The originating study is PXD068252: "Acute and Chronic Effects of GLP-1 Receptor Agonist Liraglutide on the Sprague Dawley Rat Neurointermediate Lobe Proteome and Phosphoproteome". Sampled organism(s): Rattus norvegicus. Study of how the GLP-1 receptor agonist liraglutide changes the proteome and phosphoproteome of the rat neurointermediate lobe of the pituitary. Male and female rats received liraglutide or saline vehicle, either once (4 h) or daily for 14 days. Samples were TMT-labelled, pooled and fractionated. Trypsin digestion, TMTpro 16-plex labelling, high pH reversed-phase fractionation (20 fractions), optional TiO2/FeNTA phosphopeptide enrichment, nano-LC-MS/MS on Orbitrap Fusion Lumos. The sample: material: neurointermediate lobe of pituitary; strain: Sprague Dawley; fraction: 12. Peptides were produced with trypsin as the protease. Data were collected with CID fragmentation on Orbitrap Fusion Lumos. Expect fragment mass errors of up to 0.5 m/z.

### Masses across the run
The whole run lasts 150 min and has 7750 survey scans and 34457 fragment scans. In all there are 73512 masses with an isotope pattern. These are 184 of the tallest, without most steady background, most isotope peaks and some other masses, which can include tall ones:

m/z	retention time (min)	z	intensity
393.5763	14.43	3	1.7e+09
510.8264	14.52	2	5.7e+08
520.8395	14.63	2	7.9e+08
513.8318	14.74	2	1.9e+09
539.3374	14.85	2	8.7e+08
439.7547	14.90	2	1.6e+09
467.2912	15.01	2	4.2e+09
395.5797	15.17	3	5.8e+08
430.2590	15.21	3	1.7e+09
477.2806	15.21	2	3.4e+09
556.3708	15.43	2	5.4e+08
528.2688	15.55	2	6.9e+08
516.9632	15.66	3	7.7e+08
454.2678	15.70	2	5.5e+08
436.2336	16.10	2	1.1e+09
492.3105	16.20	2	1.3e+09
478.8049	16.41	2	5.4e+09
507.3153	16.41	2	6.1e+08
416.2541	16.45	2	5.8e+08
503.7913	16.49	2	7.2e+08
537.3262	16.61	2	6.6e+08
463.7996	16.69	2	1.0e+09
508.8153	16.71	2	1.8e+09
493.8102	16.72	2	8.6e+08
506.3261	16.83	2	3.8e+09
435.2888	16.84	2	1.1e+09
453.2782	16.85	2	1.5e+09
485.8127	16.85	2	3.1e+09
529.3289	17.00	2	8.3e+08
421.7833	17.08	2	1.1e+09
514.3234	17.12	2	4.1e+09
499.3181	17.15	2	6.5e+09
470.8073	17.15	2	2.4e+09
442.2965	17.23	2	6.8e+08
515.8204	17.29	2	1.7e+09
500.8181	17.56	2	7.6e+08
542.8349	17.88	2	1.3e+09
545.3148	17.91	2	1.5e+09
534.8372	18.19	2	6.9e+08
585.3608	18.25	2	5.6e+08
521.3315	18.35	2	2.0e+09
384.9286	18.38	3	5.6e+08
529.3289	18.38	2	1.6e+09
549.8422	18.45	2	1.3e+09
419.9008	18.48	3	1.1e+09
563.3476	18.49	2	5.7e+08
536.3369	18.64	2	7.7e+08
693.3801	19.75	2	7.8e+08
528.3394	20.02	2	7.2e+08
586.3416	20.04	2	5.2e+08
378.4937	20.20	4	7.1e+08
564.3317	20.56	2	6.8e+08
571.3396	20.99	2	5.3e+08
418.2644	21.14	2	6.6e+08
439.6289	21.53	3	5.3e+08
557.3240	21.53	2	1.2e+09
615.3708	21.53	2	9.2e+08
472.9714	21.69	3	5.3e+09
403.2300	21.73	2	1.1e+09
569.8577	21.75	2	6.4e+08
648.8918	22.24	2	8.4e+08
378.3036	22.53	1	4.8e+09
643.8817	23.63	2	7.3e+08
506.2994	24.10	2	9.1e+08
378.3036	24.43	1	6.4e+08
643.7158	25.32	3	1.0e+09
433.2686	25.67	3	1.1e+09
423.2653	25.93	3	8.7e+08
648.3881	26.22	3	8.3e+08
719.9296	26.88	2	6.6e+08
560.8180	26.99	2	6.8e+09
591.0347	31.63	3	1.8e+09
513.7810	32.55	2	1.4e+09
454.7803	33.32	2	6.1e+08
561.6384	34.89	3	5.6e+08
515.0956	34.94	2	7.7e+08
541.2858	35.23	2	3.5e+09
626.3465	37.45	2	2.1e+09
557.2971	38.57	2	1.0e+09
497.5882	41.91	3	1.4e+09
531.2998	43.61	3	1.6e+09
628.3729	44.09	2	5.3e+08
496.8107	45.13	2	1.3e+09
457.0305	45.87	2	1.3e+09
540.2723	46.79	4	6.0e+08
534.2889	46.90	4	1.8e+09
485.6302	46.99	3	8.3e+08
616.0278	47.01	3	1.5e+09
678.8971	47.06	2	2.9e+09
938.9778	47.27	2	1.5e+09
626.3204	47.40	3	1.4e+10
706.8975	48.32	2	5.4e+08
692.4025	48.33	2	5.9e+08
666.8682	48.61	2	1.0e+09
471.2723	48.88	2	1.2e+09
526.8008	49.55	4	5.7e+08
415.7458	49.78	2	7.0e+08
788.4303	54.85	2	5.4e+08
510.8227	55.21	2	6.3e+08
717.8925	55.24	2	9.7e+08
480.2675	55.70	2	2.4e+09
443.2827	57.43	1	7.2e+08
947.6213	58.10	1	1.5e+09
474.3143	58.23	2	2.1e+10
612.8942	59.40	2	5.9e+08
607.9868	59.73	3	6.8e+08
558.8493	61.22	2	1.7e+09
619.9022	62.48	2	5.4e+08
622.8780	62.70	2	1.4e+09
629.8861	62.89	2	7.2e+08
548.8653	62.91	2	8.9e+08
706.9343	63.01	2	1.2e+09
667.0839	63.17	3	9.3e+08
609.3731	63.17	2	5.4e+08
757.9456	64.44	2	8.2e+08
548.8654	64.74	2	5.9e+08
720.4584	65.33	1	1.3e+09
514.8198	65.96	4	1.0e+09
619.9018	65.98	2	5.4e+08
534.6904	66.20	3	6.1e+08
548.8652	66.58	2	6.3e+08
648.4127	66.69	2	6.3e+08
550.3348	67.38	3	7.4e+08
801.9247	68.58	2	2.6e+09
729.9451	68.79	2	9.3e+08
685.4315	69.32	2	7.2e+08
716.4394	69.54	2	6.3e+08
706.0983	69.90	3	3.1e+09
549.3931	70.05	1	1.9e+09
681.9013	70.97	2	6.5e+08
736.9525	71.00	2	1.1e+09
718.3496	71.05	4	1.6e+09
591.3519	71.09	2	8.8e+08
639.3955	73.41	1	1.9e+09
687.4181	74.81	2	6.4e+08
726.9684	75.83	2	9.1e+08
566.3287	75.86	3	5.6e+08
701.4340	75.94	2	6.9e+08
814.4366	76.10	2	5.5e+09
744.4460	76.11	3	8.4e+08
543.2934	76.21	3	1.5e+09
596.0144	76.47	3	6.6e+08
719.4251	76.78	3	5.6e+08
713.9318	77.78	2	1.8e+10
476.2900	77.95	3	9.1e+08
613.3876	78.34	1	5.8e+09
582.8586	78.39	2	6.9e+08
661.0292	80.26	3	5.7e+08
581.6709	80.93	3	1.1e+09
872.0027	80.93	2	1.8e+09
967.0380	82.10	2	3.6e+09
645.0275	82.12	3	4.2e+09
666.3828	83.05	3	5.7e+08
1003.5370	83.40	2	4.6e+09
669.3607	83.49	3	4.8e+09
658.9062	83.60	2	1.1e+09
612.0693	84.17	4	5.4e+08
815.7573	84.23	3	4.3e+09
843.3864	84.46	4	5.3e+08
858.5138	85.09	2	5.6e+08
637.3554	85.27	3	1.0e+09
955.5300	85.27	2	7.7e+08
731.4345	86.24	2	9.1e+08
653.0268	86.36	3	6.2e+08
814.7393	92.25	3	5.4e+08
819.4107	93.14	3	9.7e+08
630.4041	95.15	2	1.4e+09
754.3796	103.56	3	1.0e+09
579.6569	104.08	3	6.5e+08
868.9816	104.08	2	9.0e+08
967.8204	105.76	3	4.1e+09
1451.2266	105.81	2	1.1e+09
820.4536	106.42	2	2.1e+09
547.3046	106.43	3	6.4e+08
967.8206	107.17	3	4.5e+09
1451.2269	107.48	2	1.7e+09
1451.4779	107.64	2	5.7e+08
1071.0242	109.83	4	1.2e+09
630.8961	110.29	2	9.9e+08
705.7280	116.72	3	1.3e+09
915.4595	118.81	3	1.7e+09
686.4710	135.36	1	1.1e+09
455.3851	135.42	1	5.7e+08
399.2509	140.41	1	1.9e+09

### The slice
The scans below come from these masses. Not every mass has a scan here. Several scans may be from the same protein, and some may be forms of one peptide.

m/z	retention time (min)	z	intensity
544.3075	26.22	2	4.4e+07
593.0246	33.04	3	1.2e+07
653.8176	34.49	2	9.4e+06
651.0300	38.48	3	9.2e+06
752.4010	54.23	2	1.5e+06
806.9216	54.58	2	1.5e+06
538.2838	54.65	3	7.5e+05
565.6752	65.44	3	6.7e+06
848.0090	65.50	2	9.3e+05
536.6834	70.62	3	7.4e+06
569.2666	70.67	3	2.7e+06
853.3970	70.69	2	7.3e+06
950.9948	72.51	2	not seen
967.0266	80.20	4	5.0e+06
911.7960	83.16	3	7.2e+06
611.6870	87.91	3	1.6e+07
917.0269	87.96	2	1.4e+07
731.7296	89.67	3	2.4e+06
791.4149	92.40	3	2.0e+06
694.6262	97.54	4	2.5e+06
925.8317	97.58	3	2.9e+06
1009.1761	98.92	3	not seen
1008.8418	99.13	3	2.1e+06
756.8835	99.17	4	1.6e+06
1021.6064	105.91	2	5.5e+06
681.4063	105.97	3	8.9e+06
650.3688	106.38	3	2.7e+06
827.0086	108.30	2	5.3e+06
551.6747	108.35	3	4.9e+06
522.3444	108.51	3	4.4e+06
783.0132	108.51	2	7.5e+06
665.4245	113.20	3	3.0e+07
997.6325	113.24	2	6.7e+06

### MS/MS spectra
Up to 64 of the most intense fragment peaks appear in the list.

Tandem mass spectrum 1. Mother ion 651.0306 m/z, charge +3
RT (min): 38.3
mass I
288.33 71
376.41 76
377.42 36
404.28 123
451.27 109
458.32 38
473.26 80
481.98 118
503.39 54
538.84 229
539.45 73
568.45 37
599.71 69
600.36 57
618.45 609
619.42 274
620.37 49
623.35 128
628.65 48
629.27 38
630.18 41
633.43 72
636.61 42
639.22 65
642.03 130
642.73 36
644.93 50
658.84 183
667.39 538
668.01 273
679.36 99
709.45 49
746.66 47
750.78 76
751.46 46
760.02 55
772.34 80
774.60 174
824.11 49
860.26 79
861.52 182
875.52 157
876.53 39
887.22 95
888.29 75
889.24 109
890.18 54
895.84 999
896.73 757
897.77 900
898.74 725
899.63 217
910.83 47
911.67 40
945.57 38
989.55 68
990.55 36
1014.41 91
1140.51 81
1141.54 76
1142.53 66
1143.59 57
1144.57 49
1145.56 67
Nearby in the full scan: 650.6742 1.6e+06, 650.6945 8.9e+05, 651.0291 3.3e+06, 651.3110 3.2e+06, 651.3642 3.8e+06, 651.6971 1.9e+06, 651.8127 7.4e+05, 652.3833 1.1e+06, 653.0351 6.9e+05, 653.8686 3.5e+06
Leading candidate: [+304.2071]-VVDQENPREEK[+304.2071]
P(correct): 99%
Source protein: Vacuolar protein sorting 13 homolog A (Vps13a, A0A8I5ZVN0)
Assigned peaks:
mz,ion
404.28,b_1
451.27,y_1
481.98,y_5^2+
503.39,b_2
538.84,y_6^2+
600.36,b_3-18
618.45,b_3
619.42,b_3 isotope
658.84,y_8-17^2+ or y_8-18^2+
667.39,y_8^2+
709.45,y_3
774.60,y_10^2+
875.52,b_5
876.53,b_5 isotope
989.55,b_6
990.55,b_6 isotope

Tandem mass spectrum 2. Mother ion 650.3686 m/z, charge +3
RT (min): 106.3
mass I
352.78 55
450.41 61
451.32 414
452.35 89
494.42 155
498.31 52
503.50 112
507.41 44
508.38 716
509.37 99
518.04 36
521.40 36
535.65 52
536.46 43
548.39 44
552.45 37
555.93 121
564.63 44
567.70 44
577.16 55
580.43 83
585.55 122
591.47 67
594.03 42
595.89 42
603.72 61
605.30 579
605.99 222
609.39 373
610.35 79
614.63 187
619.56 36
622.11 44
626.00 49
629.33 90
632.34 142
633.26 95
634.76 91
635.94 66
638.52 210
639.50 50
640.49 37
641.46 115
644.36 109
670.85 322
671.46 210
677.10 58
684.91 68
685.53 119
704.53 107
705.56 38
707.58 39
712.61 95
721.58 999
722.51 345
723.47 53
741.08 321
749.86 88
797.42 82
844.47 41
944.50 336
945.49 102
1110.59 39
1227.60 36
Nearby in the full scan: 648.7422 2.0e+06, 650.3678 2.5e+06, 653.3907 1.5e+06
Leading candidate: [+304.2071]-FDTEFPSVLTGK[+304.2071]
P(correct): 99%
Source protein: RCG38117 (Chic1, A6IUY9)
Assigned peaks:
mz,ion
451.32,y_1
494.42,y_7-18^2+
503.50,y_7^2+
508.38,y_2
509.37,y_2 isotope
521.40,b_6^2+
555.93,b_7-18^2+
591.47,y_3-18
605.30,b_8-18^2+
609.39,y_3
610.35,y_3 isotope
614.63,b_8^2+
632.34,y_9-18^2+
641.46,y_9^2+
644.36,precursor-18^3+
670.85,b_9^2+
704.53,y_4-18
712.61,b_10-18^2+
721.58,b_10^2+
722.51,y_4
723.47,y_4 isotope
741.08,b_11-18^2+
749.86,b_11^2+ or y_11^2+
797.42,b_4
944.50,b_5
945.49,b_5 isotope
1110.59,b_7-18
1227.60,b_8

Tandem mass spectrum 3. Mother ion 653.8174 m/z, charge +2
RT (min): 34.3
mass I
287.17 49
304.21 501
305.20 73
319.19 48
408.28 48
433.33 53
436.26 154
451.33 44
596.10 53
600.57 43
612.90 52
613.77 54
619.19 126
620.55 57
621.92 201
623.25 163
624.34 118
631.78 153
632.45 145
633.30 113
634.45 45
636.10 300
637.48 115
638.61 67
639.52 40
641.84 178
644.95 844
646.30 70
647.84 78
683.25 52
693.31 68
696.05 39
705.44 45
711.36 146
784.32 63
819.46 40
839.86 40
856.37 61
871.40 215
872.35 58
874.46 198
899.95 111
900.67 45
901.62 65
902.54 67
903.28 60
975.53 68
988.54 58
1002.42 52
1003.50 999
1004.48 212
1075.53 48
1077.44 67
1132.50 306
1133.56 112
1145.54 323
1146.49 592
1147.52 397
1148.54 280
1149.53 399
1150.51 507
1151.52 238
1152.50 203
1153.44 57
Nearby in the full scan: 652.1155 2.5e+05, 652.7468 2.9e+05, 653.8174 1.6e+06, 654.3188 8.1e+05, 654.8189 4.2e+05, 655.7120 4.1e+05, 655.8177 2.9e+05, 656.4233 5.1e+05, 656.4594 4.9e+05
Leading candidate: [+304.2071]-MSTSYEER
P(correct): 99%
Source protein: WD repeat-containing protein 7 (Wdr7, Q9ERH3)
Assigned peaks:
mz,ion
287.17,y_2-17
304.21,y_2
408.28,a_1
433.33,y_3
436.26,b_1
624.34,b_3
644.95,precursor-18^2+
683.25,y_5
693.31,b_4-18
711.36,b_4
784.32,y_6
856.37,b_5-18
871.40,y_7
872.35,y_7 isotope
874.46,b_5
975.53,a_6
1003.50,b_6
1004.48,b_6 isotope
1132.50,b_7
1133.56,b_7 isotope

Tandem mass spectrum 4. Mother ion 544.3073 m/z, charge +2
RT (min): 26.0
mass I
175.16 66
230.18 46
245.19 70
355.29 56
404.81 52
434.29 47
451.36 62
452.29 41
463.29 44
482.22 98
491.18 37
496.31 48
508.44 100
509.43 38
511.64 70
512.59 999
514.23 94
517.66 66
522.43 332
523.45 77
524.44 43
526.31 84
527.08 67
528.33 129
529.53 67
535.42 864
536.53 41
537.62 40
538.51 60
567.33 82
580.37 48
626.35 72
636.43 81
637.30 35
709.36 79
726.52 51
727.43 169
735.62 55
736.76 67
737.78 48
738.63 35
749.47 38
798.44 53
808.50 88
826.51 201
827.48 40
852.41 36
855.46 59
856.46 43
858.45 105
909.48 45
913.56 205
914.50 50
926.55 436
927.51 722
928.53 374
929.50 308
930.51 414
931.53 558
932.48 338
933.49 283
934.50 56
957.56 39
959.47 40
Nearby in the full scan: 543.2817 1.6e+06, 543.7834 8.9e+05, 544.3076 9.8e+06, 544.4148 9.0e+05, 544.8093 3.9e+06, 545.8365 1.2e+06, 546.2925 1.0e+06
Leading candidate: [+304.2071]-GTYTVSR
P(correct): 95%
Source protein: WD repeat-containing protein 7 (Wdr7, Q9ERH3)
Assigned peaks:
mz,ion
175.16,y_1
245.19,y_2-17
463.29,b_2
535.42,precursor-18^2+
626.35,b_3
726.52,y_6
727.43,b_4
808.50,b_5-18
826.51,b_5
827.48,b_5 isotope
913.56,b_6
914.50,b_6 isotope

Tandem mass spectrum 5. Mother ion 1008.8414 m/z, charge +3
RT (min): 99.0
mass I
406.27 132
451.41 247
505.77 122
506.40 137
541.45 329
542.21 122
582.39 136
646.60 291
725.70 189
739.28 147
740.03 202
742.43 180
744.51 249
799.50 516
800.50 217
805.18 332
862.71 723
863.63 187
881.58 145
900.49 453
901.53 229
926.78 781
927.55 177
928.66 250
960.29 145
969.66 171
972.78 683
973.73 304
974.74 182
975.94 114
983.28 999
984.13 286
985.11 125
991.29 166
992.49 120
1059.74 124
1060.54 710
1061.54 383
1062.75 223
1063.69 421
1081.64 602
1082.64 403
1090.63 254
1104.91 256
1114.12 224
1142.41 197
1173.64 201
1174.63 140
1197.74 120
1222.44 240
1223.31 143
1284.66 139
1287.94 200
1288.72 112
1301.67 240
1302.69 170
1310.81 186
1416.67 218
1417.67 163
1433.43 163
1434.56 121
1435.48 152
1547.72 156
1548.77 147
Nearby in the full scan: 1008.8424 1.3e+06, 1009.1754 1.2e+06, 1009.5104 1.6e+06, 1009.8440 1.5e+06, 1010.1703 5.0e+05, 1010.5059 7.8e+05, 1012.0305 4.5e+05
Leading candidate: [+304.2071]-TPLQHEAPLWMDQLC[+57.0215]TGC[+57.0215]MK[+304.2071]
P(correct): 99%
Source protein: Protein polybromo-1 (rCG_42310, A6KG07)
Assigned peaks:
mz,ion
406.27,b_1
451.41,y_1
505.77,b_6^2+
541.45,b_7^2+
582.39,y_2
646.60,b_9^2+
742.43,y_3
744.51,b_4
799.50,y_4
800.50,y_4 isotope
805.18,b_11^2+
862.71,b_12^2+
881.58,b_5
900.49,y_5
901.53,y_5 isotope
926.78,b_13^2+
972.78,y_13^2+
983.28,b_14^2+
1060.54,y_6
1061.54,y_6 isotope
1081.64,b_7
1082.64,b_7 isotope
1142.41,b_17^2+
1173.64,y_7
1174.63,y_7 isotope
1222.44,b_18^2+
1284.66,y_8-17
1287.94,b_19^2+
1301.67,y_8
1302.69,y_8 isotope
1416.67,y_9
1417.67,y_9 isotope
1547.72,y_10
1548.77,y_10 isotope

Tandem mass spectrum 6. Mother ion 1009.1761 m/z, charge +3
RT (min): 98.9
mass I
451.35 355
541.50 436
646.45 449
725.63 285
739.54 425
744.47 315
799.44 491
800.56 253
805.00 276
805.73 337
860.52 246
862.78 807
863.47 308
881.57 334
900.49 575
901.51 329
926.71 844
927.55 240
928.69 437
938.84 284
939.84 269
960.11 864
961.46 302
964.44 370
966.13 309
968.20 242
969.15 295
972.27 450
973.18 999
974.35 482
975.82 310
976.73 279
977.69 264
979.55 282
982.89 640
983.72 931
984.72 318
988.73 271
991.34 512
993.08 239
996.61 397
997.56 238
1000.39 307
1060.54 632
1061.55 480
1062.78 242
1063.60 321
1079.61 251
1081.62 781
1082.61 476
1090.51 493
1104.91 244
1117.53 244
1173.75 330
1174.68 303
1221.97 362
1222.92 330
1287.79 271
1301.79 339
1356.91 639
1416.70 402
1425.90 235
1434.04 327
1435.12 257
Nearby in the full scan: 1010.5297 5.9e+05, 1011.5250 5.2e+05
Leading candidate: [+304.2071]-TPLQHEAPLWMDQLC[+57.0215]TGC[+57.0215]MK[+304.2071] with an M+1 precursor
P(correct): 99%
Source protein: Protein polybromo-1 (rCG_42310, A6KG07)
Assigned peaks:
mz,ion
451.35,y_1
541.50,b_7^2+
646.45,b_9^2+
739.54,b_10^2+
744.47,b_4
799.44,y_4
800.56,y_4 isotope
805.00,b_11^2+
862.78,b_12^2+
881.57,b_5
900.49,y_5
901.51,y_5 isotope
926.71,b_13^2+
982.89,b_14^2+
1060.54,y_6
1061.55,y_6 isotope
1081.62,b_7
1082.61,b_7 isotope
1221.97,b_18^2+
1287.79,b_19^2+
1301.79,y_8
1416.70,y_9

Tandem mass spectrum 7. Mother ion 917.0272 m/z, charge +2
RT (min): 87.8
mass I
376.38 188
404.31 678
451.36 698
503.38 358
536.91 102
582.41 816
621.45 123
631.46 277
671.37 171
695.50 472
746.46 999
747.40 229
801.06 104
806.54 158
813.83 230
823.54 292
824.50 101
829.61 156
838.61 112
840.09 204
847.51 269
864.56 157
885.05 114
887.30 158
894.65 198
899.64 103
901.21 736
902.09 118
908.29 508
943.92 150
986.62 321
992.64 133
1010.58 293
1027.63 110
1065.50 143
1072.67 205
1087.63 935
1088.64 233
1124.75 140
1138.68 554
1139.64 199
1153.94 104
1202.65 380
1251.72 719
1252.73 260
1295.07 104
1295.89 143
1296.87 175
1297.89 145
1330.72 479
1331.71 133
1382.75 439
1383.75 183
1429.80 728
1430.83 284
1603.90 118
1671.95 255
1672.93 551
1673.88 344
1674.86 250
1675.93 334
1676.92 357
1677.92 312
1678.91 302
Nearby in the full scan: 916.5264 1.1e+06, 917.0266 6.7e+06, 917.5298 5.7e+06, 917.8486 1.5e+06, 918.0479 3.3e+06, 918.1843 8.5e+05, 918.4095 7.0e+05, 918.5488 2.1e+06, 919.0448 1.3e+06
Leading candidate: [+304.2071]-VVQDTYQIMK[+304.2071]
P(correct): 99%
Source protein: Hepatocyte growth factor-regulated tyrosine kinase substrate (Hgs, Q9JJ50)
Assigned peaks:
mz,ion
376.38,a_1
404.31,b_1
451.36,y_1
503.38,b_2
582.41,y_2
631.46,b_3
695.50,y_3
746.46,b_4
747.40,b_4 isotope
806.54,y_4-17
823.54,y_4
824.50,y_4 isotope
847.51,b_5
908.29,precursor-18^2+
986.62,y_5
992.64,b_6-18
1010.58,b_6
1087.63,y_6
1088.64,y_6 isotope
1138.68,b_7
1139.64,b_7 isotope
1202.65,y_7
1251.72,b_8
1252.73,b_8 isotope
1330.72,y_8
1331.71,y_8 isotope
1382.75,b_9
1383.75,b_9 isotope
1429.80,y_9
1430.83,y_9 isotope

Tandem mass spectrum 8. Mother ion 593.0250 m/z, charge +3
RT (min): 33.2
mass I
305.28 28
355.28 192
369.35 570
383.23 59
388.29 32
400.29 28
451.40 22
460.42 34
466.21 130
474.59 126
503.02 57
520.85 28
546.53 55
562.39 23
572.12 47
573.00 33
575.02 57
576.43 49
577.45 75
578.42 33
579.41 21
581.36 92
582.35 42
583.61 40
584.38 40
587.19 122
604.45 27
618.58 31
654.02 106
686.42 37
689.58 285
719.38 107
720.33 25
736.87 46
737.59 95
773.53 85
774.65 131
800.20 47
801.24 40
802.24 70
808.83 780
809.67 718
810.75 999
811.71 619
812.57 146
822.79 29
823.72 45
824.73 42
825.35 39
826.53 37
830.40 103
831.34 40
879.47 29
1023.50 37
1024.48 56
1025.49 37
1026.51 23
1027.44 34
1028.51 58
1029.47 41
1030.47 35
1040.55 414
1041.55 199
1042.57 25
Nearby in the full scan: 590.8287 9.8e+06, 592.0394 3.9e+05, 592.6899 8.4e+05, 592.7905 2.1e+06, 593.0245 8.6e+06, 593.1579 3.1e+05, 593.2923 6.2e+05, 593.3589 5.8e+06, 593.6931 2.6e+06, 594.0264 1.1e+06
Leading candidate: [+304.2071]-K[+304.2071]PLGSGSAAPQR
P(correct): 99%
Source protein: Microtubule-associated protein RP/EB family member 1 (Mapre1, Q66HR2)
Assigned peaks:
mz,ion
369.35,b_1^2+
400.29,y_3
474.59,b_3^2+
520.85,y_11^2+
575.02,b_6^2+
587.19,precursor-18^3+
618.58,b_7^2+
654.02,b_8^2+
686.42,y_7
689.58,b_9^2+
737.59,b_1
773.53,y_8
830.40,y_9
831.34,y_9 isotope
1040.55,y_11
1041.55,y_11 isotope

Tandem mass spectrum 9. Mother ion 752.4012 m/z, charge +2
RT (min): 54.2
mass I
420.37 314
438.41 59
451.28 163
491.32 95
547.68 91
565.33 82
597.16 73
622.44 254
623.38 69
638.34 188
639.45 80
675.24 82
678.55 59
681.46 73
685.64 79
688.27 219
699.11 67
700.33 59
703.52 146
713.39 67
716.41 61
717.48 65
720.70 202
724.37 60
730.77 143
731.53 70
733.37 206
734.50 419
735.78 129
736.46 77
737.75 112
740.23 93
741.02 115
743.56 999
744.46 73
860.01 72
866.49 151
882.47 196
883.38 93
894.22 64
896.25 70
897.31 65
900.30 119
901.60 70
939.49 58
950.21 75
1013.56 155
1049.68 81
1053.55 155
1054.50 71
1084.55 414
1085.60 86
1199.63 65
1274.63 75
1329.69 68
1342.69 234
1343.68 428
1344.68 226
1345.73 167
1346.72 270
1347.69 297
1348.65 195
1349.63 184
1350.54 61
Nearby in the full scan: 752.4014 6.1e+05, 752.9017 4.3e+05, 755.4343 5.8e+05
Leading candidate: [+304.2071]-DAFDEGNK[+304.2071]
P(correct): 98%
Source protein: Activating transcription factor 7 interacting protein (Atf7ip, A0A8I5ZNS2)
Assigned peaks:
mz,ion
420.37,b_1
451.28,y_1
491.32,b_2
565.33,y_2
622.44,y_3
623.38,y_3 isotope
638.34,b_3
639.45,b_3 isotope
743.56,precursor-18^2+
866.49,y_5
882.47,b_5
883.38,b_5 isotope
939.49,b_6
1013.56,y_6
1053.55,b_7
1054.50,b_7 isotope
1084.55,y_7
1085.60,y_7 isotope

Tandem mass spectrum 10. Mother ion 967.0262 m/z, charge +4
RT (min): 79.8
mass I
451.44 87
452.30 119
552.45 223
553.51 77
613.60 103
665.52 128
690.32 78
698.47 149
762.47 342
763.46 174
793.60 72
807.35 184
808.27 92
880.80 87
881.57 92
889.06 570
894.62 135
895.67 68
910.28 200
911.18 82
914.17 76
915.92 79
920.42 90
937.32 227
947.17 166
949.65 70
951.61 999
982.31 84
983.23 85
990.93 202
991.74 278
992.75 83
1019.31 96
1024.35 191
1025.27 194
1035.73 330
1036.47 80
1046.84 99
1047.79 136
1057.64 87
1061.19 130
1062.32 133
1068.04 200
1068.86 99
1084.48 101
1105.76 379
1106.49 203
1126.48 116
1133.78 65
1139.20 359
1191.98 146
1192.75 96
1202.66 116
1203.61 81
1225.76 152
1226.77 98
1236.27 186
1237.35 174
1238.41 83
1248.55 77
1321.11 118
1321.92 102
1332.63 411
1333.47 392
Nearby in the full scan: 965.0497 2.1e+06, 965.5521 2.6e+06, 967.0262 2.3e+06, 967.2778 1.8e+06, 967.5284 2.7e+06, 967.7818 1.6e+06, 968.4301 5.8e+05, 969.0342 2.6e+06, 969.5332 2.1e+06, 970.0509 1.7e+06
Leading candidate: [+304.2071]-M[+15.9949]PNVPNTQPAIMK[+304.2071]PTEEHPAYTQITK[+304.2071]
P(correct): 99%
Source protein: Secretory carrier-associated membrane protein 1 (Scamp1, P56603)
Assigned peaks:
mz,ion
451.44,y_1
452.30,b_1
552.45,y_2
553.51,y_2 isotope
613.60,y_8^2+
665.52,y_3
762.47,b_4
763.46,b_4 isotope
793.60,y_4
894.62,y_5
895.67,y_5 isotope
910.28,y_13^2+
1024.35,b_13^2+
1035.73,y_22^3+
1057.64,y_6
1106.49,y_24^3+
1126.48,y_14^2+
1139.20,b_25^3+
1191.98,y_15^2+
1202.66,b_8
1203.61,b_8 isotope
1225.76,y_8
1226.77,y_8 isotope
1248.55,y_16^2+
1321.11,b_18^2+
1332.63,y_18^2+

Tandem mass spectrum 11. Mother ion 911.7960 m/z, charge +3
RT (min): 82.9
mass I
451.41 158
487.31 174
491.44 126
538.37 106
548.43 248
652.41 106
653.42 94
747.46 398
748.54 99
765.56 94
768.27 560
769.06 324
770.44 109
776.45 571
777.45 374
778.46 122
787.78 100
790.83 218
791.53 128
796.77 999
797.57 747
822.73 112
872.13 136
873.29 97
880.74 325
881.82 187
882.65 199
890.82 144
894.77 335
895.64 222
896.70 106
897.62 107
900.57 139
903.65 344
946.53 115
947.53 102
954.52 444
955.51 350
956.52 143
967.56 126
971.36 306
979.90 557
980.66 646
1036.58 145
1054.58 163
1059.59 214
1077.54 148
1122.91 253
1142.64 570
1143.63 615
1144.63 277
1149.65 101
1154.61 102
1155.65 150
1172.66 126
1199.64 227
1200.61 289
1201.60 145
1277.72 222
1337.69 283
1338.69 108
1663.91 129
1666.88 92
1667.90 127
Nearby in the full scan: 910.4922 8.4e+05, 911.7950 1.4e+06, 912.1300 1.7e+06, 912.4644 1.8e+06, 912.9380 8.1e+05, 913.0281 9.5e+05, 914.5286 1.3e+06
Leading candidate: [+304.2071]-GEP[+15.9949]GDP[+15.9949]GPVGPP[+15.9949]GLSIGDEDSK[+304.2071]
P(correct): 70%
Other possibilities: something unlisted, 30%
Source protein: Collagen type IV alpha 2 chain (Col4a2, F1M6Q3), if the peptide is right
Assigned peaks:
mz,ion
451.41,y_1
491.44,b_2
538.37,y_2
768.27,y_12^2+
776.45,b_5
790.83,b_14^2+
796.77,y_13^2+
890.82,b_16^2+
894.77,y_15^2+
897.62,y_5
946.53,b_7
954.52,y_6
967.56,b_18-18^2+
979.90,y_17^2+
1142.64,b_9
1154.61,y_8
1199.64,b_10
1666.88,b_15

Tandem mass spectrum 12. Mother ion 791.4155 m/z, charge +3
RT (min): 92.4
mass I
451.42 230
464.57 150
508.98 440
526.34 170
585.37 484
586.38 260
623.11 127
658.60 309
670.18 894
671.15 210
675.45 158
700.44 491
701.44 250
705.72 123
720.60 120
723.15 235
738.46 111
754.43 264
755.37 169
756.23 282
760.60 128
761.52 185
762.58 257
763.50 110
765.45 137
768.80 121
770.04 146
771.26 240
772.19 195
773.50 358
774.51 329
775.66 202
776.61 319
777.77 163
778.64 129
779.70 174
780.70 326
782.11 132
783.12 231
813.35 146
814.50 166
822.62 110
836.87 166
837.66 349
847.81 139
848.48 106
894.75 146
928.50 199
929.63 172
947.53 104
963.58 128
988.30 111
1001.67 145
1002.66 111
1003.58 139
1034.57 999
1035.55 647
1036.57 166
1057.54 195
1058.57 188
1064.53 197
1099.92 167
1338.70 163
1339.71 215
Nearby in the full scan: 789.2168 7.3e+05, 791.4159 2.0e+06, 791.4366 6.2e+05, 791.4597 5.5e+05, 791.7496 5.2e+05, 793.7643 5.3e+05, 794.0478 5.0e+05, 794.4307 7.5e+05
Leading candidate: [+304.2071]-SSPVNSSAPLAEDIDPELAR
P(correct): 90%
Source protein: Hepatocyte growth factor-regulated tyrosine kinase substrate (Hgs, Q9JJ50)
Assigned peaks:
mz,ion
585.37,y_5
623.11,b_10^2+
658.60,b_11^2+
670.18,y_12^2+
675.45,b_4
700.44,y_6
701.44,y_6 isotope
705.72,y_13^2+
723.15,b_12^2+
780.70,b_13^2+
813.35,y_7
836.87,b_14^2+
894.75,b_15^2+
928.50,y_8
947.53,y_18^2+
963.58,b_7
1034.57,b_8
1035.55,b_8 isotope
1057.54,y_9
1099.92,b_19^2+
1338.70,y_12

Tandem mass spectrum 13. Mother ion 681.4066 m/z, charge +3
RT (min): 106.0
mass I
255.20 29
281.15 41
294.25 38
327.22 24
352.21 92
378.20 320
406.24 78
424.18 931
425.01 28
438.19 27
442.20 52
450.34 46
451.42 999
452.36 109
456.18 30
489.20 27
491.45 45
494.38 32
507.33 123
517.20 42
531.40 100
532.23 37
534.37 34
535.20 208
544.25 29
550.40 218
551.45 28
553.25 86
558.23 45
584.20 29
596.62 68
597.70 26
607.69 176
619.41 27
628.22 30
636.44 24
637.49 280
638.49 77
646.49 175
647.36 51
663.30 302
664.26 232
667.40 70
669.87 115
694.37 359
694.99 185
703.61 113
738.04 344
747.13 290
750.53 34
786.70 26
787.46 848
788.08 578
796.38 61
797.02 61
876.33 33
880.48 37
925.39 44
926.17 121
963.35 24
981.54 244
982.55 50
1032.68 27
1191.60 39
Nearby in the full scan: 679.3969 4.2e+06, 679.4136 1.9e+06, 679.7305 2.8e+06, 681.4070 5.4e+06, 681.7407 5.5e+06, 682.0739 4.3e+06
Leading candidate: [+304.2071]-FAN[+0.9840]EITPITISVK[+304.2071]
P(correct): 95%
Source protein: Acetyl-CoA acetyltransferase, mitochondrial (Acat1, P17764)
Assigned peaks:
mz,ion
451.42,y_1
491.45,b_6^2+
531.40,y_7^2+
550.40,y_2
551.45,y_2 isotope
619.41,y_3-18
637.49,y_3
703.61,b_10^2+
738.04,b_11-18^2+
747.13,b_11^2+
750.53,y_4
787.46,b_12-18^2+
880.48,b_5
981.54,b_6
982.55,b_6 isotope
1191.60,b_8

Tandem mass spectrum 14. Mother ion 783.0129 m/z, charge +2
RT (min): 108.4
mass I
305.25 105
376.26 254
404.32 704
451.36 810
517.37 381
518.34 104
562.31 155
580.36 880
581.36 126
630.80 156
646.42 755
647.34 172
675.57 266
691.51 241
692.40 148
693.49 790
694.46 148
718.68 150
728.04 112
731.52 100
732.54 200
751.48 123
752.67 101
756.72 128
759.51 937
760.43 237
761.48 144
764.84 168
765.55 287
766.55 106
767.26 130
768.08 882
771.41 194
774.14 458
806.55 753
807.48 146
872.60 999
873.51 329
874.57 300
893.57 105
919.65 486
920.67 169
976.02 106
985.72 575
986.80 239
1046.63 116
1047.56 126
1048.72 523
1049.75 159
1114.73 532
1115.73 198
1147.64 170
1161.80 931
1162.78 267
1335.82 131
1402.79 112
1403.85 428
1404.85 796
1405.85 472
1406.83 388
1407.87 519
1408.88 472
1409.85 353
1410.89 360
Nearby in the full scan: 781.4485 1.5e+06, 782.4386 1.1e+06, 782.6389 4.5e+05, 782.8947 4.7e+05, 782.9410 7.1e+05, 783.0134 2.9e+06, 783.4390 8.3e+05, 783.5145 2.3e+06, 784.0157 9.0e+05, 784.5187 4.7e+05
Leading candidate: [+304.2071]-VIEILIEK[+304.2071]
P(correct): 90%
Other possibilities: [+304.2071]-VLELLLEK[+304.2071], 5%
These differ only by I and L, which have the same mass.
Source protein: WD repeat-containing protein 7 (Wdr7, Q9ERH3)
Assigned peaks (first sequence):
mz,ion
376.26,a_1
404.32,b_1
451.36,y_1
517.37,b_2
518.34,b_2 isotope
562.31,y_2-18
580.36,y_2
581.36,y_2 isotope
646.42,b_3
647.34,b_3 isotope
693.49,y_3
694.46,y_3 isotope
731.52,a_4
759.51,b_4
760.43,b_4 isotope
774.14,precursor-18^2+
806.55,y_4
807.48,y_4 isotope
872.60,b_5
873.51,b_5 isotope
919.65,y_5
920.67,y_5 isotope
985.72,b_6
986.80,b_6 isotope
1048.72,y_6
1049.75,y_6 isotope
1114.73,b_7
1115.73,b_7 isotope
1161.80,y_7
1162.78,y_7 isotope

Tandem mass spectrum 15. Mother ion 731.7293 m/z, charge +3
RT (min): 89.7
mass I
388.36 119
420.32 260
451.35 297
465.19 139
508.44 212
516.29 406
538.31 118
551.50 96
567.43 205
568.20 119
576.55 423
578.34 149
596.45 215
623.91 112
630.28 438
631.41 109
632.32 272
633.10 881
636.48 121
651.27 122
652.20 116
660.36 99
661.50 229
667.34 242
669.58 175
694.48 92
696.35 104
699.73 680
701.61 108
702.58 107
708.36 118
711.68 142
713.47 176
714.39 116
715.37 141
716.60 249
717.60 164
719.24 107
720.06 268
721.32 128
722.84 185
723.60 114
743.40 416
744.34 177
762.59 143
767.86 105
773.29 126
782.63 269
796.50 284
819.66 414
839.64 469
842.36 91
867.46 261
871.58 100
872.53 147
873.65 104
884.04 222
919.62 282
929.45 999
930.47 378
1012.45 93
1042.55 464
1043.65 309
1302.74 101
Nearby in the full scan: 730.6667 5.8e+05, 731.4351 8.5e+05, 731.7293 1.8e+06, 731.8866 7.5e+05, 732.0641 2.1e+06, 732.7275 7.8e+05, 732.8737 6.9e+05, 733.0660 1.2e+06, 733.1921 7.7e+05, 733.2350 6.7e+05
Leading candidate: ELLAEYK[+304.2071]IGELNPEDR
P(correct): 99%
Source protein: Sulfite oxidase, mitochondrial (Suox, Q07116)
Assigned peaks:
mz,ion
465.19,y_8^2+
516.29,y_4
538.31,b_5-18
576.55,b_7^2+
623.91,b_8-18^2+
630.28,y_5
631.41,y_5 isotope
633.10,b_8^2+
661.50,b_9^2+
743.40,y_6
744.34,y_6 isotope
782.63,b_11^2+
819.66,y_11^2+
839.64,b_12^2+
872.53,y_7
873.65,y_7 isotope
884.04,y_12^2+
919.62,y_13^2+
929.45,y_8
930.47,y_8 isotope
1042.55,y_9
1043.65,y_9 isotope

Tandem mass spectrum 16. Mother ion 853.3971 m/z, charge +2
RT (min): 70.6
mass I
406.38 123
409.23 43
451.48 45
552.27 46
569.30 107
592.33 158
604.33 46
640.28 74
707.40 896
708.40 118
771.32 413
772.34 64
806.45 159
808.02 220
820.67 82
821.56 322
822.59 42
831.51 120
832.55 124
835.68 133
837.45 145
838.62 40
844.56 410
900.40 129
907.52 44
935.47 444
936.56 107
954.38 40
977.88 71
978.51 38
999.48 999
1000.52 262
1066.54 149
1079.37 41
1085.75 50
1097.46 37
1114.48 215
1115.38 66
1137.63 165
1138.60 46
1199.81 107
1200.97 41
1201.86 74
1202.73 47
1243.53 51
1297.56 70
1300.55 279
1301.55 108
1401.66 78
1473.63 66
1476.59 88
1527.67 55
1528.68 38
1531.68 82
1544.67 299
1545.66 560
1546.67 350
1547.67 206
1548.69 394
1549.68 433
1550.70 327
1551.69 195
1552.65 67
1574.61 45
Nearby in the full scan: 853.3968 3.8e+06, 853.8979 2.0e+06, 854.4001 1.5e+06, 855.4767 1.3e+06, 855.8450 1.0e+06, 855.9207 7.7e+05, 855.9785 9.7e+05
Leading candidate: [+304.2071]-TGEDVEMAC[+57.0215]SFR
P(correct): 99%
Source protein: Ig-like domain-containing protein (A0ABK0LXE8)
Assigned peaks:
mz,ion
406.38,b_1
409.23,y_3
552.27,y_4-17
569.30,y_4
592.33,b_3
640.28,y_5
707.40,b_4
708.40,b_4 isotope
771.32,y_6
772.34,y_6 isotope
806.45,b_5
844.56,precursor-18^2+
900.40,y_7
907.52,a_6
935.47,b_6
936.56,b_6 isotope
999.48,y_8
1000.52,y_8 isotope
1066.54,b_7
1097.46,y_9-17
1114.48,y_9
1115.38,y_9 isotope
1137.63,b_8
1138.60,b_8 isotope
1243.53,y_10
1297.56,b_9
1300.55,y_11
1301.55,y_11 isotope
1531.68,b_11

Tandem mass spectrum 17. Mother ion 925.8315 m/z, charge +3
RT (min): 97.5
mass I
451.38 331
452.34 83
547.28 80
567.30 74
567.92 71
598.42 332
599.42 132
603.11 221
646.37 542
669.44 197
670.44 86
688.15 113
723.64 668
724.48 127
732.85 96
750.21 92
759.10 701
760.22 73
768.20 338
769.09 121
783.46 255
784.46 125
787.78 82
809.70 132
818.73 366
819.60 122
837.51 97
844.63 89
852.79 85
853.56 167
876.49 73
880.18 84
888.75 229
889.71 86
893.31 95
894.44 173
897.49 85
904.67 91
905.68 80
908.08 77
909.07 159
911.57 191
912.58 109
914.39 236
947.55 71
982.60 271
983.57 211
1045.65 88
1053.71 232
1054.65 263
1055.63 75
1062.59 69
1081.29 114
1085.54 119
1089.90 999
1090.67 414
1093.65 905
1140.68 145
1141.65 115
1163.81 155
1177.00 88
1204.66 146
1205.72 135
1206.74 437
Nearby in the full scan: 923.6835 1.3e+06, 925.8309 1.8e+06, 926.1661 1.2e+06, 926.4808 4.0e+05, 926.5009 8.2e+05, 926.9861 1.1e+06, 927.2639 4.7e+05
Leading candidate: [+304.2071]-TVQTAAAN[+0.9840]AASTAATSAAQNAFK[+304.2071]
P(correct): 95%
Source protein: Secretory carrier-associated membrane protein 1 (Scamp1, P56603)
Assigned peaks:
mz,ion
451.38,y_1
452.34,y_1 isotope
567.30,b_9^2+
598.42,y_2
599.42,y_2 isotope
646.37,b_11^2+
669.44,y_3
670.44,y_3 isotope
723.64,b_13-18^2+
759.10,b_14-18^2+
768.20,b_14^2+
783.46,y_4
784.46,y_4 isotope
818.73,b_15^2+
876.49,b_6
897.49,b_17^2+
911.57,y_5
912.58,y_5 isotope
947.55,b_7
982.60,y_6
983.57,y_6 isotope
1053.71,y_7
1062.59,b_8
1089.90,b_21^2+
1140.68,y_8
1141.65,y_8 isotope
1204.66,b_10
1205.72,b_10 isotope

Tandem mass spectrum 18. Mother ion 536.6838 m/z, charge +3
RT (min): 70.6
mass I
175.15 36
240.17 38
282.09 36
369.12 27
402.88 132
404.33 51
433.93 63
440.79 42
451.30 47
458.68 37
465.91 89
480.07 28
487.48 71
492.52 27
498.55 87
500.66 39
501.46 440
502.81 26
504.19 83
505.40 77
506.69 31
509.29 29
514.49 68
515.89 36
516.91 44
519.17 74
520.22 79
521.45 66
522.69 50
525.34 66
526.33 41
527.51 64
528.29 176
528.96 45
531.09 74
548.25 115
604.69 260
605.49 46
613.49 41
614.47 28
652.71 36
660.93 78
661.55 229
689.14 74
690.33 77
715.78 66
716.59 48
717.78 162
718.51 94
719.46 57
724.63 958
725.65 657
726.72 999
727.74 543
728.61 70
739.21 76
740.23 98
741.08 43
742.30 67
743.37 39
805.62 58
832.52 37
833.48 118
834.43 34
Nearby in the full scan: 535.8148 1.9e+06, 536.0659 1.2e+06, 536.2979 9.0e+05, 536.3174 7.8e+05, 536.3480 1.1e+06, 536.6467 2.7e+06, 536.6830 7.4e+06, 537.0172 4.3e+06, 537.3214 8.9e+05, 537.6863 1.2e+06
Leading candidate: [+304.2071]-K[+304.2071]EEVLILR
P(correct): 98%
Source protein: Unconventional myosin-Va (Myo5a, Q9QYF3) (or a close relative)
Assigned peaks:
mz,ion
175.15,y_1
498.55,b_3^2+
514.49,y_4
548.25,b_4^2+
604.69,b_5^2+
613.49,y_5
717.78,b_7^2+

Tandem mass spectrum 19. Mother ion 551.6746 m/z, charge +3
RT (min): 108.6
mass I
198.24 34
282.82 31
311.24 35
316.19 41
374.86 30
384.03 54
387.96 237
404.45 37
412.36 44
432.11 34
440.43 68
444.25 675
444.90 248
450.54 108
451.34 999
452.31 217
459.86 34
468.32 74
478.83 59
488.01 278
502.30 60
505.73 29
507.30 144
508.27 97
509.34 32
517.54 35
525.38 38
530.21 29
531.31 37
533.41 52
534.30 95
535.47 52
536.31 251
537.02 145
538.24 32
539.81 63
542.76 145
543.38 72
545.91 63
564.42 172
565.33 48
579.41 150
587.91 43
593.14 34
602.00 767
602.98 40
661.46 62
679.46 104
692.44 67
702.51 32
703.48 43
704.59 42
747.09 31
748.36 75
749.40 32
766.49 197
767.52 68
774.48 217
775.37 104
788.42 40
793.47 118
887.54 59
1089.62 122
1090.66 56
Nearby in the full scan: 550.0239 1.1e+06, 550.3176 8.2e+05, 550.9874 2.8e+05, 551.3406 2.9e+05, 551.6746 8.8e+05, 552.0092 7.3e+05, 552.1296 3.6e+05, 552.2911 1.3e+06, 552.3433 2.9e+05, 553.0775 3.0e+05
Leading candidate: [+304.2071]-LENIISDLK[+304.2071]
P(correct): 99%
Source protein: Vacuolar protein sorting 13 homolog A (Vps13a, A0A8I5ZVN0)
Assigned peaks:
mz,ion
387.96,b_4^2+
440.43,y_5^2+
444.25,b_5^2+
451.34,y_1
452.31,y_1 isotope
478.83,b_6-18^2+
488.01,b_6^2+ or y_6-18^2+
536.31,b_7-18^2+
564.42,y_2
565.33,y_2 isotope
602.00,b_8^2+
679.46,y_3
766.49,y_4
767.52,y_4 isotope
774.48,b_4
775.37,b_4 isotope
887.54,b_5
1089.62,b_7
1090.66,b_7 isotope

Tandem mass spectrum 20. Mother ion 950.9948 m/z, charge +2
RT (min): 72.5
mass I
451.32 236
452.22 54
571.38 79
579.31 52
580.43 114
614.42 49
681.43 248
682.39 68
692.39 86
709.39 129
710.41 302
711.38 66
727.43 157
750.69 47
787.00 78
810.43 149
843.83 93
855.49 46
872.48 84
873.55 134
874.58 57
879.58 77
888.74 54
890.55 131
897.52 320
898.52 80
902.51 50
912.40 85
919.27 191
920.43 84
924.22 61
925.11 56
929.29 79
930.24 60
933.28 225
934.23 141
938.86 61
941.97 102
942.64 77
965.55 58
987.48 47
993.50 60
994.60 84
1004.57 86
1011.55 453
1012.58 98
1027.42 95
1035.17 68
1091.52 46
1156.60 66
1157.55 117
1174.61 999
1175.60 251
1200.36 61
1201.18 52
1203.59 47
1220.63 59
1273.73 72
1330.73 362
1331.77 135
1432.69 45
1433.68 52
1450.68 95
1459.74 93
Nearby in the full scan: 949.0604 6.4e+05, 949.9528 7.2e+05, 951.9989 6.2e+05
Leading candidate: LTNLEGVYNSETEK[+304.2071]
P(correct): 99%
Source protein: Unconventional myosin-Va (Myo5a, Q9QYF3)
Assigned peaks:
mz,ion
451.32,y_1
452.22,y_1 isotope
571.38,b_5
580.43,y_2
681.43,y_3
682.39,y_3 isotope
709.39,b_7-18
710.41,b_7-17
711.38,b_7-17 isotope
727.43,b_7
787.00,y_11^2+
810.43,y_4
872.48,b_8-18
873.55,b_8-17
874.58,b_8-17 isotope
879.58,y_5-18
890.55,b_8
897.52,y_5
898.52,y_5 isotope
941.97,precursor-18^2+
987.48,b_9-17
993.50,y_6-18
994.60,y_6-17
1004.57,b_9
1011.55,y_6
1012.58,y_6 isotope
1091.52,b_10
1156.60,y_7-18
1157.55,y_7-17
1174.61,y_7
1175.60,y_7 isotope
1203.59,b_11-17
1220.63,b_11
1273.73,y_8
1330.73,y_9
1331.77,y_9 isotope
1432.69,b_13-18
1433.68,b_13-17
1450.68,b_13
1459.74,y_10

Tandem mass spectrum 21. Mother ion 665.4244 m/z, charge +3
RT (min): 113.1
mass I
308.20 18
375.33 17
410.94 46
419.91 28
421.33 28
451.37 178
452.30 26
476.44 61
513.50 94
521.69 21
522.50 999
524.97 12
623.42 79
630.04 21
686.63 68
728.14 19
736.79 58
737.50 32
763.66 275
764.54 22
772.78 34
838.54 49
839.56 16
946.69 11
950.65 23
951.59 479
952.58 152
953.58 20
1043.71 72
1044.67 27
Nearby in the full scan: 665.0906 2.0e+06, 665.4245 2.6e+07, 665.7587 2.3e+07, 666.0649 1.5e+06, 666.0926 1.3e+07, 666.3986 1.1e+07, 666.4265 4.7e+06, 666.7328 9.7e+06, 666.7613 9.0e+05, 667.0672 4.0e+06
Leading candidate: [+304.2071]-YVISAIPPILTAK[+304.2071]
P(correct): 99%
Source protein: Amine oxidase [flavin-containing] A (Maoa, P21396)
Assigned peaks:
mz,ion
451.37,y_1
452.30,y_1 isotope
476.44,b_6^2+
513.50,y_7-18^2+
522.50,y_7^2+ or y_2
623.42,y_3
630.04,b_9^2+
686.63,b_10^2+
763.66,b_12-18^2+
772.78,b_12^2+
838.54,b_5
839.56,b_5 isotope
946.69,y_6
951.59,b_6
952.58,b_6 isotope
1043.71,y_7
1044.67,y_7 isotope

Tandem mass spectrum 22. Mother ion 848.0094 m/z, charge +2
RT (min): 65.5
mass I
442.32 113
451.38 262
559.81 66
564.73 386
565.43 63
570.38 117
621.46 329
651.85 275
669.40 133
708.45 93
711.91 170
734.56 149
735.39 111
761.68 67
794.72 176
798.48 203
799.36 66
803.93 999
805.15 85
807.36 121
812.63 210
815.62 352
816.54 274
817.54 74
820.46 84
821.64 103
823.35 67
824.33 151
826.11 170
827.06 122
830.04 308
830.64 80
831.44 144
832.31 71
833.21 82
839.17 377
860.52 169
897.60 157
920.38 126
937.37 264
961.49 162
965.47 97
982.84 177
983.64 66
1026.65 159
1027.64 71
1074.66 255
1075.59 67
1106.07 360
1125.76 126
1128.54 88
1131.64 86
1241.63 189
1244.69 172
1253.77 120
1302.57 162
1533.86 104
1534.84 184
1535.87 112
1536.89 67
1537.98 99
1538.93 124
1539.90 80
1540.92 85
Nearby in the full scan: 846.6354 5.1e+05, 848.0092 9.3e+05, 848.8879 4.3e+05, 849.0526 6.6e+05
Leading candidate: [+304.2071]-HQVEYLGLK[+304.2071]
P(correct): 99%
Source protein: Unconventional myosin-Ie (Myo1e, Q63356)
Assigned peaks:
mz,ion
442.32,b_1
451.38,y_1
570.38,b_2
621.46,y_3
669.40,b_3
734.56,y_4
798.48,b_4
799.36,b_4 isotope
839.17,precursor-18^2+
897.60,y_5
961.49,b_5
1026.65,y_6
1027.64,y_6 isotope
1074.66,b_6
1075.59,b_6 isotope
1125.76,y_7
1131.64,b_7
1244.69,b_8
1253.77,y_8

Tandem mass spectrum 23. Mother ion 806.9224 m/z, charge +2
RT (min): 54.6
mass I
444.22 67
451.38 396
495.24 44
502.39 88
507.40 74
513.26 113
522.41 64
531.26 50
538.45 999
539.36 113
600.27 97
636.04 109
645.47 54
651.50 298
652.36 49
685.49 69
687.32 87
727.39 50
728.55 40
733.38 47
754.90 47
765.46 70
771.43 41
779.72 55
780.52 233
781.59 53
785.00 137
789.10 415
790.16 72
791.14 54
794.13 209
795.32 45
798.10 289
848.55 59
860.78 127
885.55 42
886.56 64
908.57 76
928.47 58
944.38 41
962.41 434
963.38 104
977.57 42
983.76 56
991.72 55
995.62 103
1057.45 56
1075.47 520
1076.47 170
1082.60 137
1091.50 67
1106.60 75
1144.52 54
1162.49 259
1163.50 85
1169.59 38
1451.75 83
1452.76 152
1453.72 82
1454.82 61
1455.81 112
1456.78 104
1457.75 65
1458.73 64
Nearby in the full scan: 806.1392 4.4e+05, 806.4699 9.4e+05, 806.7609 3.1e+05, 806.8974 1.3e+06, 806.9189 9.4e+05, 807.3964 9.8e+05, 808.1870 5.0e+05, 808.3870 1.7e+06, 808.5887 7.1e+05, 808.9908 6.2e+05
Leading candidate: [+304.2071]-SDEEYYAK[+304.2071]
P(correct): 99%
Source protein: Transforming growth factor beta-2 proprotein (Tgfb2, Q07257)
Assigned peaks:
mz,ion
451.38,y_1
507.40,b_2
522.41,y_2
636.04,b_3
685.49,y_3
765.46,b_4
798.10,precursor-18^2+
848.55,y_4
928.47,b_5
977.57,y_5
1091.50,b_6
1106.60,y_6
1144.52,b_7-18
1162.49,b_7
1163.50,b_7 isotope

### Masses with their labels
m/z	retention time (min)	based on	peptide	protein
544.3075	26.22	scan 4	[+304.2071]-GTYTVSR	Wdr7
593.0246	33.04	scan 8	[+304.2071]-K[+304.2071]PLGSGSAAPQR	Mapre1
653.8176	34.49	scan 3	[+304.2071]-MSTSYEER	Wdr7
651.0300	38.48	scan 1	[+304.2071]-VVDQENPREEK[+304.2071]	Vps13a
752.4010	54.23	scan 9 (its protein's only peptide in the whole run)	[+304.2071]-DAFDEGNK[+304.2071]	Atf7ip (rests on one peptide)
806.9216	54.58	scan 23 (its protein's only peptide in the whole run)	[+304.2071]-SDEEYYAK[+304.2071]	Tgfb2 (rests on one peptide)
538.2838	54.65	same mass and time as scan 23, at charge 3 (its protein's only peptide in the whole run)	[+304.2071]-SDEEYYAK[+304.2071]	Tgfb2 (rests on one peptide)
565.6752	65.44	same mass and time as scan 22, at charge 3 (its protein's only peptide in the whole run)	[+304.2071]-HQVEYLGLK[+304.2071]	Myo1e (rests on one peptide)
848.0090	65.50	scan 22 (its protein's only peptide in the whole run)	[+304.2071]-HQVEYLGLK[+304.2071]	Myo1e (rests on one peptide)
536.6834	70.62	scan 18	[+304.2071]-K[+304.2071]EEVLILR	Myo5a (or a close relative)
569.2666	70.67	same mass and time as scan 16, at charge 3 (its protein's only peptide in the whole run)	[+304.2071]-TGEDVEMAC[+57.0215]SFR	Ig-like domain-containing protein (A0ABK0LXE8) (rests on one peptide)
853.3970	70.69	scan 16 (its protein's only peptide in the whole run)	[+304.2071]-TGEDVEMAC[+57.0215]SFR	Ig-like domain-containing protein (A0ABK0LXE8) (rests on one peptide)
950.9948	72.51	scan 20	LTNLEGVYNSETEK[+304.2071]	Myo5a
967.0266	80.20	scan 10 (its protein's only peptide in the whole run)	[+304.2071]-M[+15.9949]PNVPNTQPAIMK[+304.2071]PTEEHPAYTQITK[+304.2071]	Scamp1 (rests on one peptide)
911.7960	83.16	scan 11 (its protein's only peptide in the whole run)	[+304.2071]-GEP[+15.9949]GDP[+15.9949]GPVGPP[+15.9949]GLSIGDEDSK[+304.2071] (uncertain)	Col4a2, if the peptide is right (rests on one peptide)
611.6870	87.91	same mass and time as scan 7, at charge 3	[+304.2071]-VVQDTYQIMK[+304.2071]	Hgs
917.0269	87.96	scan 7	[+304.2071]-VVQDTYQIMK[+304.2071]	Hgs
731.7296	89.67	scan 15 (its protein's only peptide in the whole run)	ELLAEYK[+304.2071]IGELNPEDR	Suox (rests on one peptide)
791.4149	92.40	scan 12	[+304.2071]-SSPVNSSAPLAEDIDPELAR	Hgs
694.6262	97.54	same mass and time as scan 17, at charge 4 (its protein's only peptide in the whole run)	[+304.2071]-TVQTAAAN[+0.9840]AASTAATSAAQNAFK[+304.2071]	Scamp1 (rests on one peptide)
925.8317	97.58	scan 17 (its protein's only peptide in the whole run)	[+304.2071]-TVQTAAAN[+0.9840]AASTAATSAAQNAFK[+304.2071]	Scamp1 (rests on one peptide)
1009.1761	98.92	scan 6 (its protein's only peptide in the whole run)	[+304.2071]-TPLQHEAPLWMDQLC[+57.0215]TGC[+57.0215]MK[+304.2071] with an M+1 precursor	Protein polybromo-1 (A6KG07) (rests on one peptide)
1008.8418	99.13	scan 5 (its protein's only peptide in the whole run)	[+304.2071]-TPLQHEAPLWMDQLC[+57.0215]TGC[+57.0215]MK[+304.2071]	Protein polybromo-1 (A6KG07) (rests on one peptide)
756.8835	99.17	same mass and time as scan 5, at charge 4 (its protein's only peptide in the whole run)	[+304.2071]-TPLQHEAPLWMDQLC[+57.0215]TGC[+57.0215]MK[+304.2071]	Protein polybromo-1 (A6KG07) (rests on one peptide)
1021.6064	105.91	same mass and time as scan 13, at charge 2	[+304.2071]-FAN[+0.9840]EITPITISVK[+304.2071]	Acat1
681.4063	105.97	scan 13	[+304.2071]-FAN[+0.9840]EITPITISVK[+304.2071]	Acat1
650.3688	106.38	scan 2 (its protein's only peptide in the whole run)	[+304.2071]-FDTEFPSVLTGK[+304.2071]	Chic1 (rests on one peptide)
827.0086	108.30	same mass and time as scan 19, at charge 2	[+304.2071]-LENIISDLK[+304.2071]	Vps13a
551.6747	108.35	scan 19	[+304.2071]-LENIISDLK[+304.2071]	Vps13a
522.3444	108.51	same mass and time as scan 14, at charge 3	[+304.2071]-VIEILIEK[+304.2071]	Wdr7
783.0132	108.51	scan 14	[+304.2071]-VIEILIEK[+304.2071]	Wdr7
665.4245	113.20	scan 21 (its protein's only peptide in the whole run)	[+304.2071]-YVISAIPPILTAK[+304.2071]	Maoa (rests on one peptide)
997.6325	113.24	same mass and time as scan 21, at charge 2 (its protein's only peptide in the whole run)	[+304.2071]-YVISAIPPILTAK[+304.2071]	Maoa (rests on one peptide)

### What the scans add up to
- Scans 1 and 19: 2 peptides of Vacuolar protein sorting 13 homolog A (Vps13a, A0A8I5ZVN0). These scans cover residues 125-135 and 1426-1434 of its 3456 residues.
- Scans 3, 4 and 14: 3 peptides of WD repeat-containing protein 7 (Wdr7, Q9ERH3). These scans cover residues 878-884, 1111-1118 and 1307-1314 of its 1488 residues.
- Scans 7 and 12: 2 peptides of Hepatocyte growth factor-regulated tyrosine kinase substrate (Hgs, Q9JJ50). These scans cover residues 127-136 and 309-328 of its 776 residues.
- Scans 10 and 17: 2 peptides of Secretory carrier-associated membrane protein 1 (Scamp1, P56603). These scans cover residues 53-78 and 312-334 of its 338 residues.
- Scans 18 and 20: 2 peptides of Unconventional myosin-Va (Myo5a, Q9QYF3). These scans cover residues 950-963 and 1263-1270 of its 1828 residues. 1 of the peptides could also come from a close relative.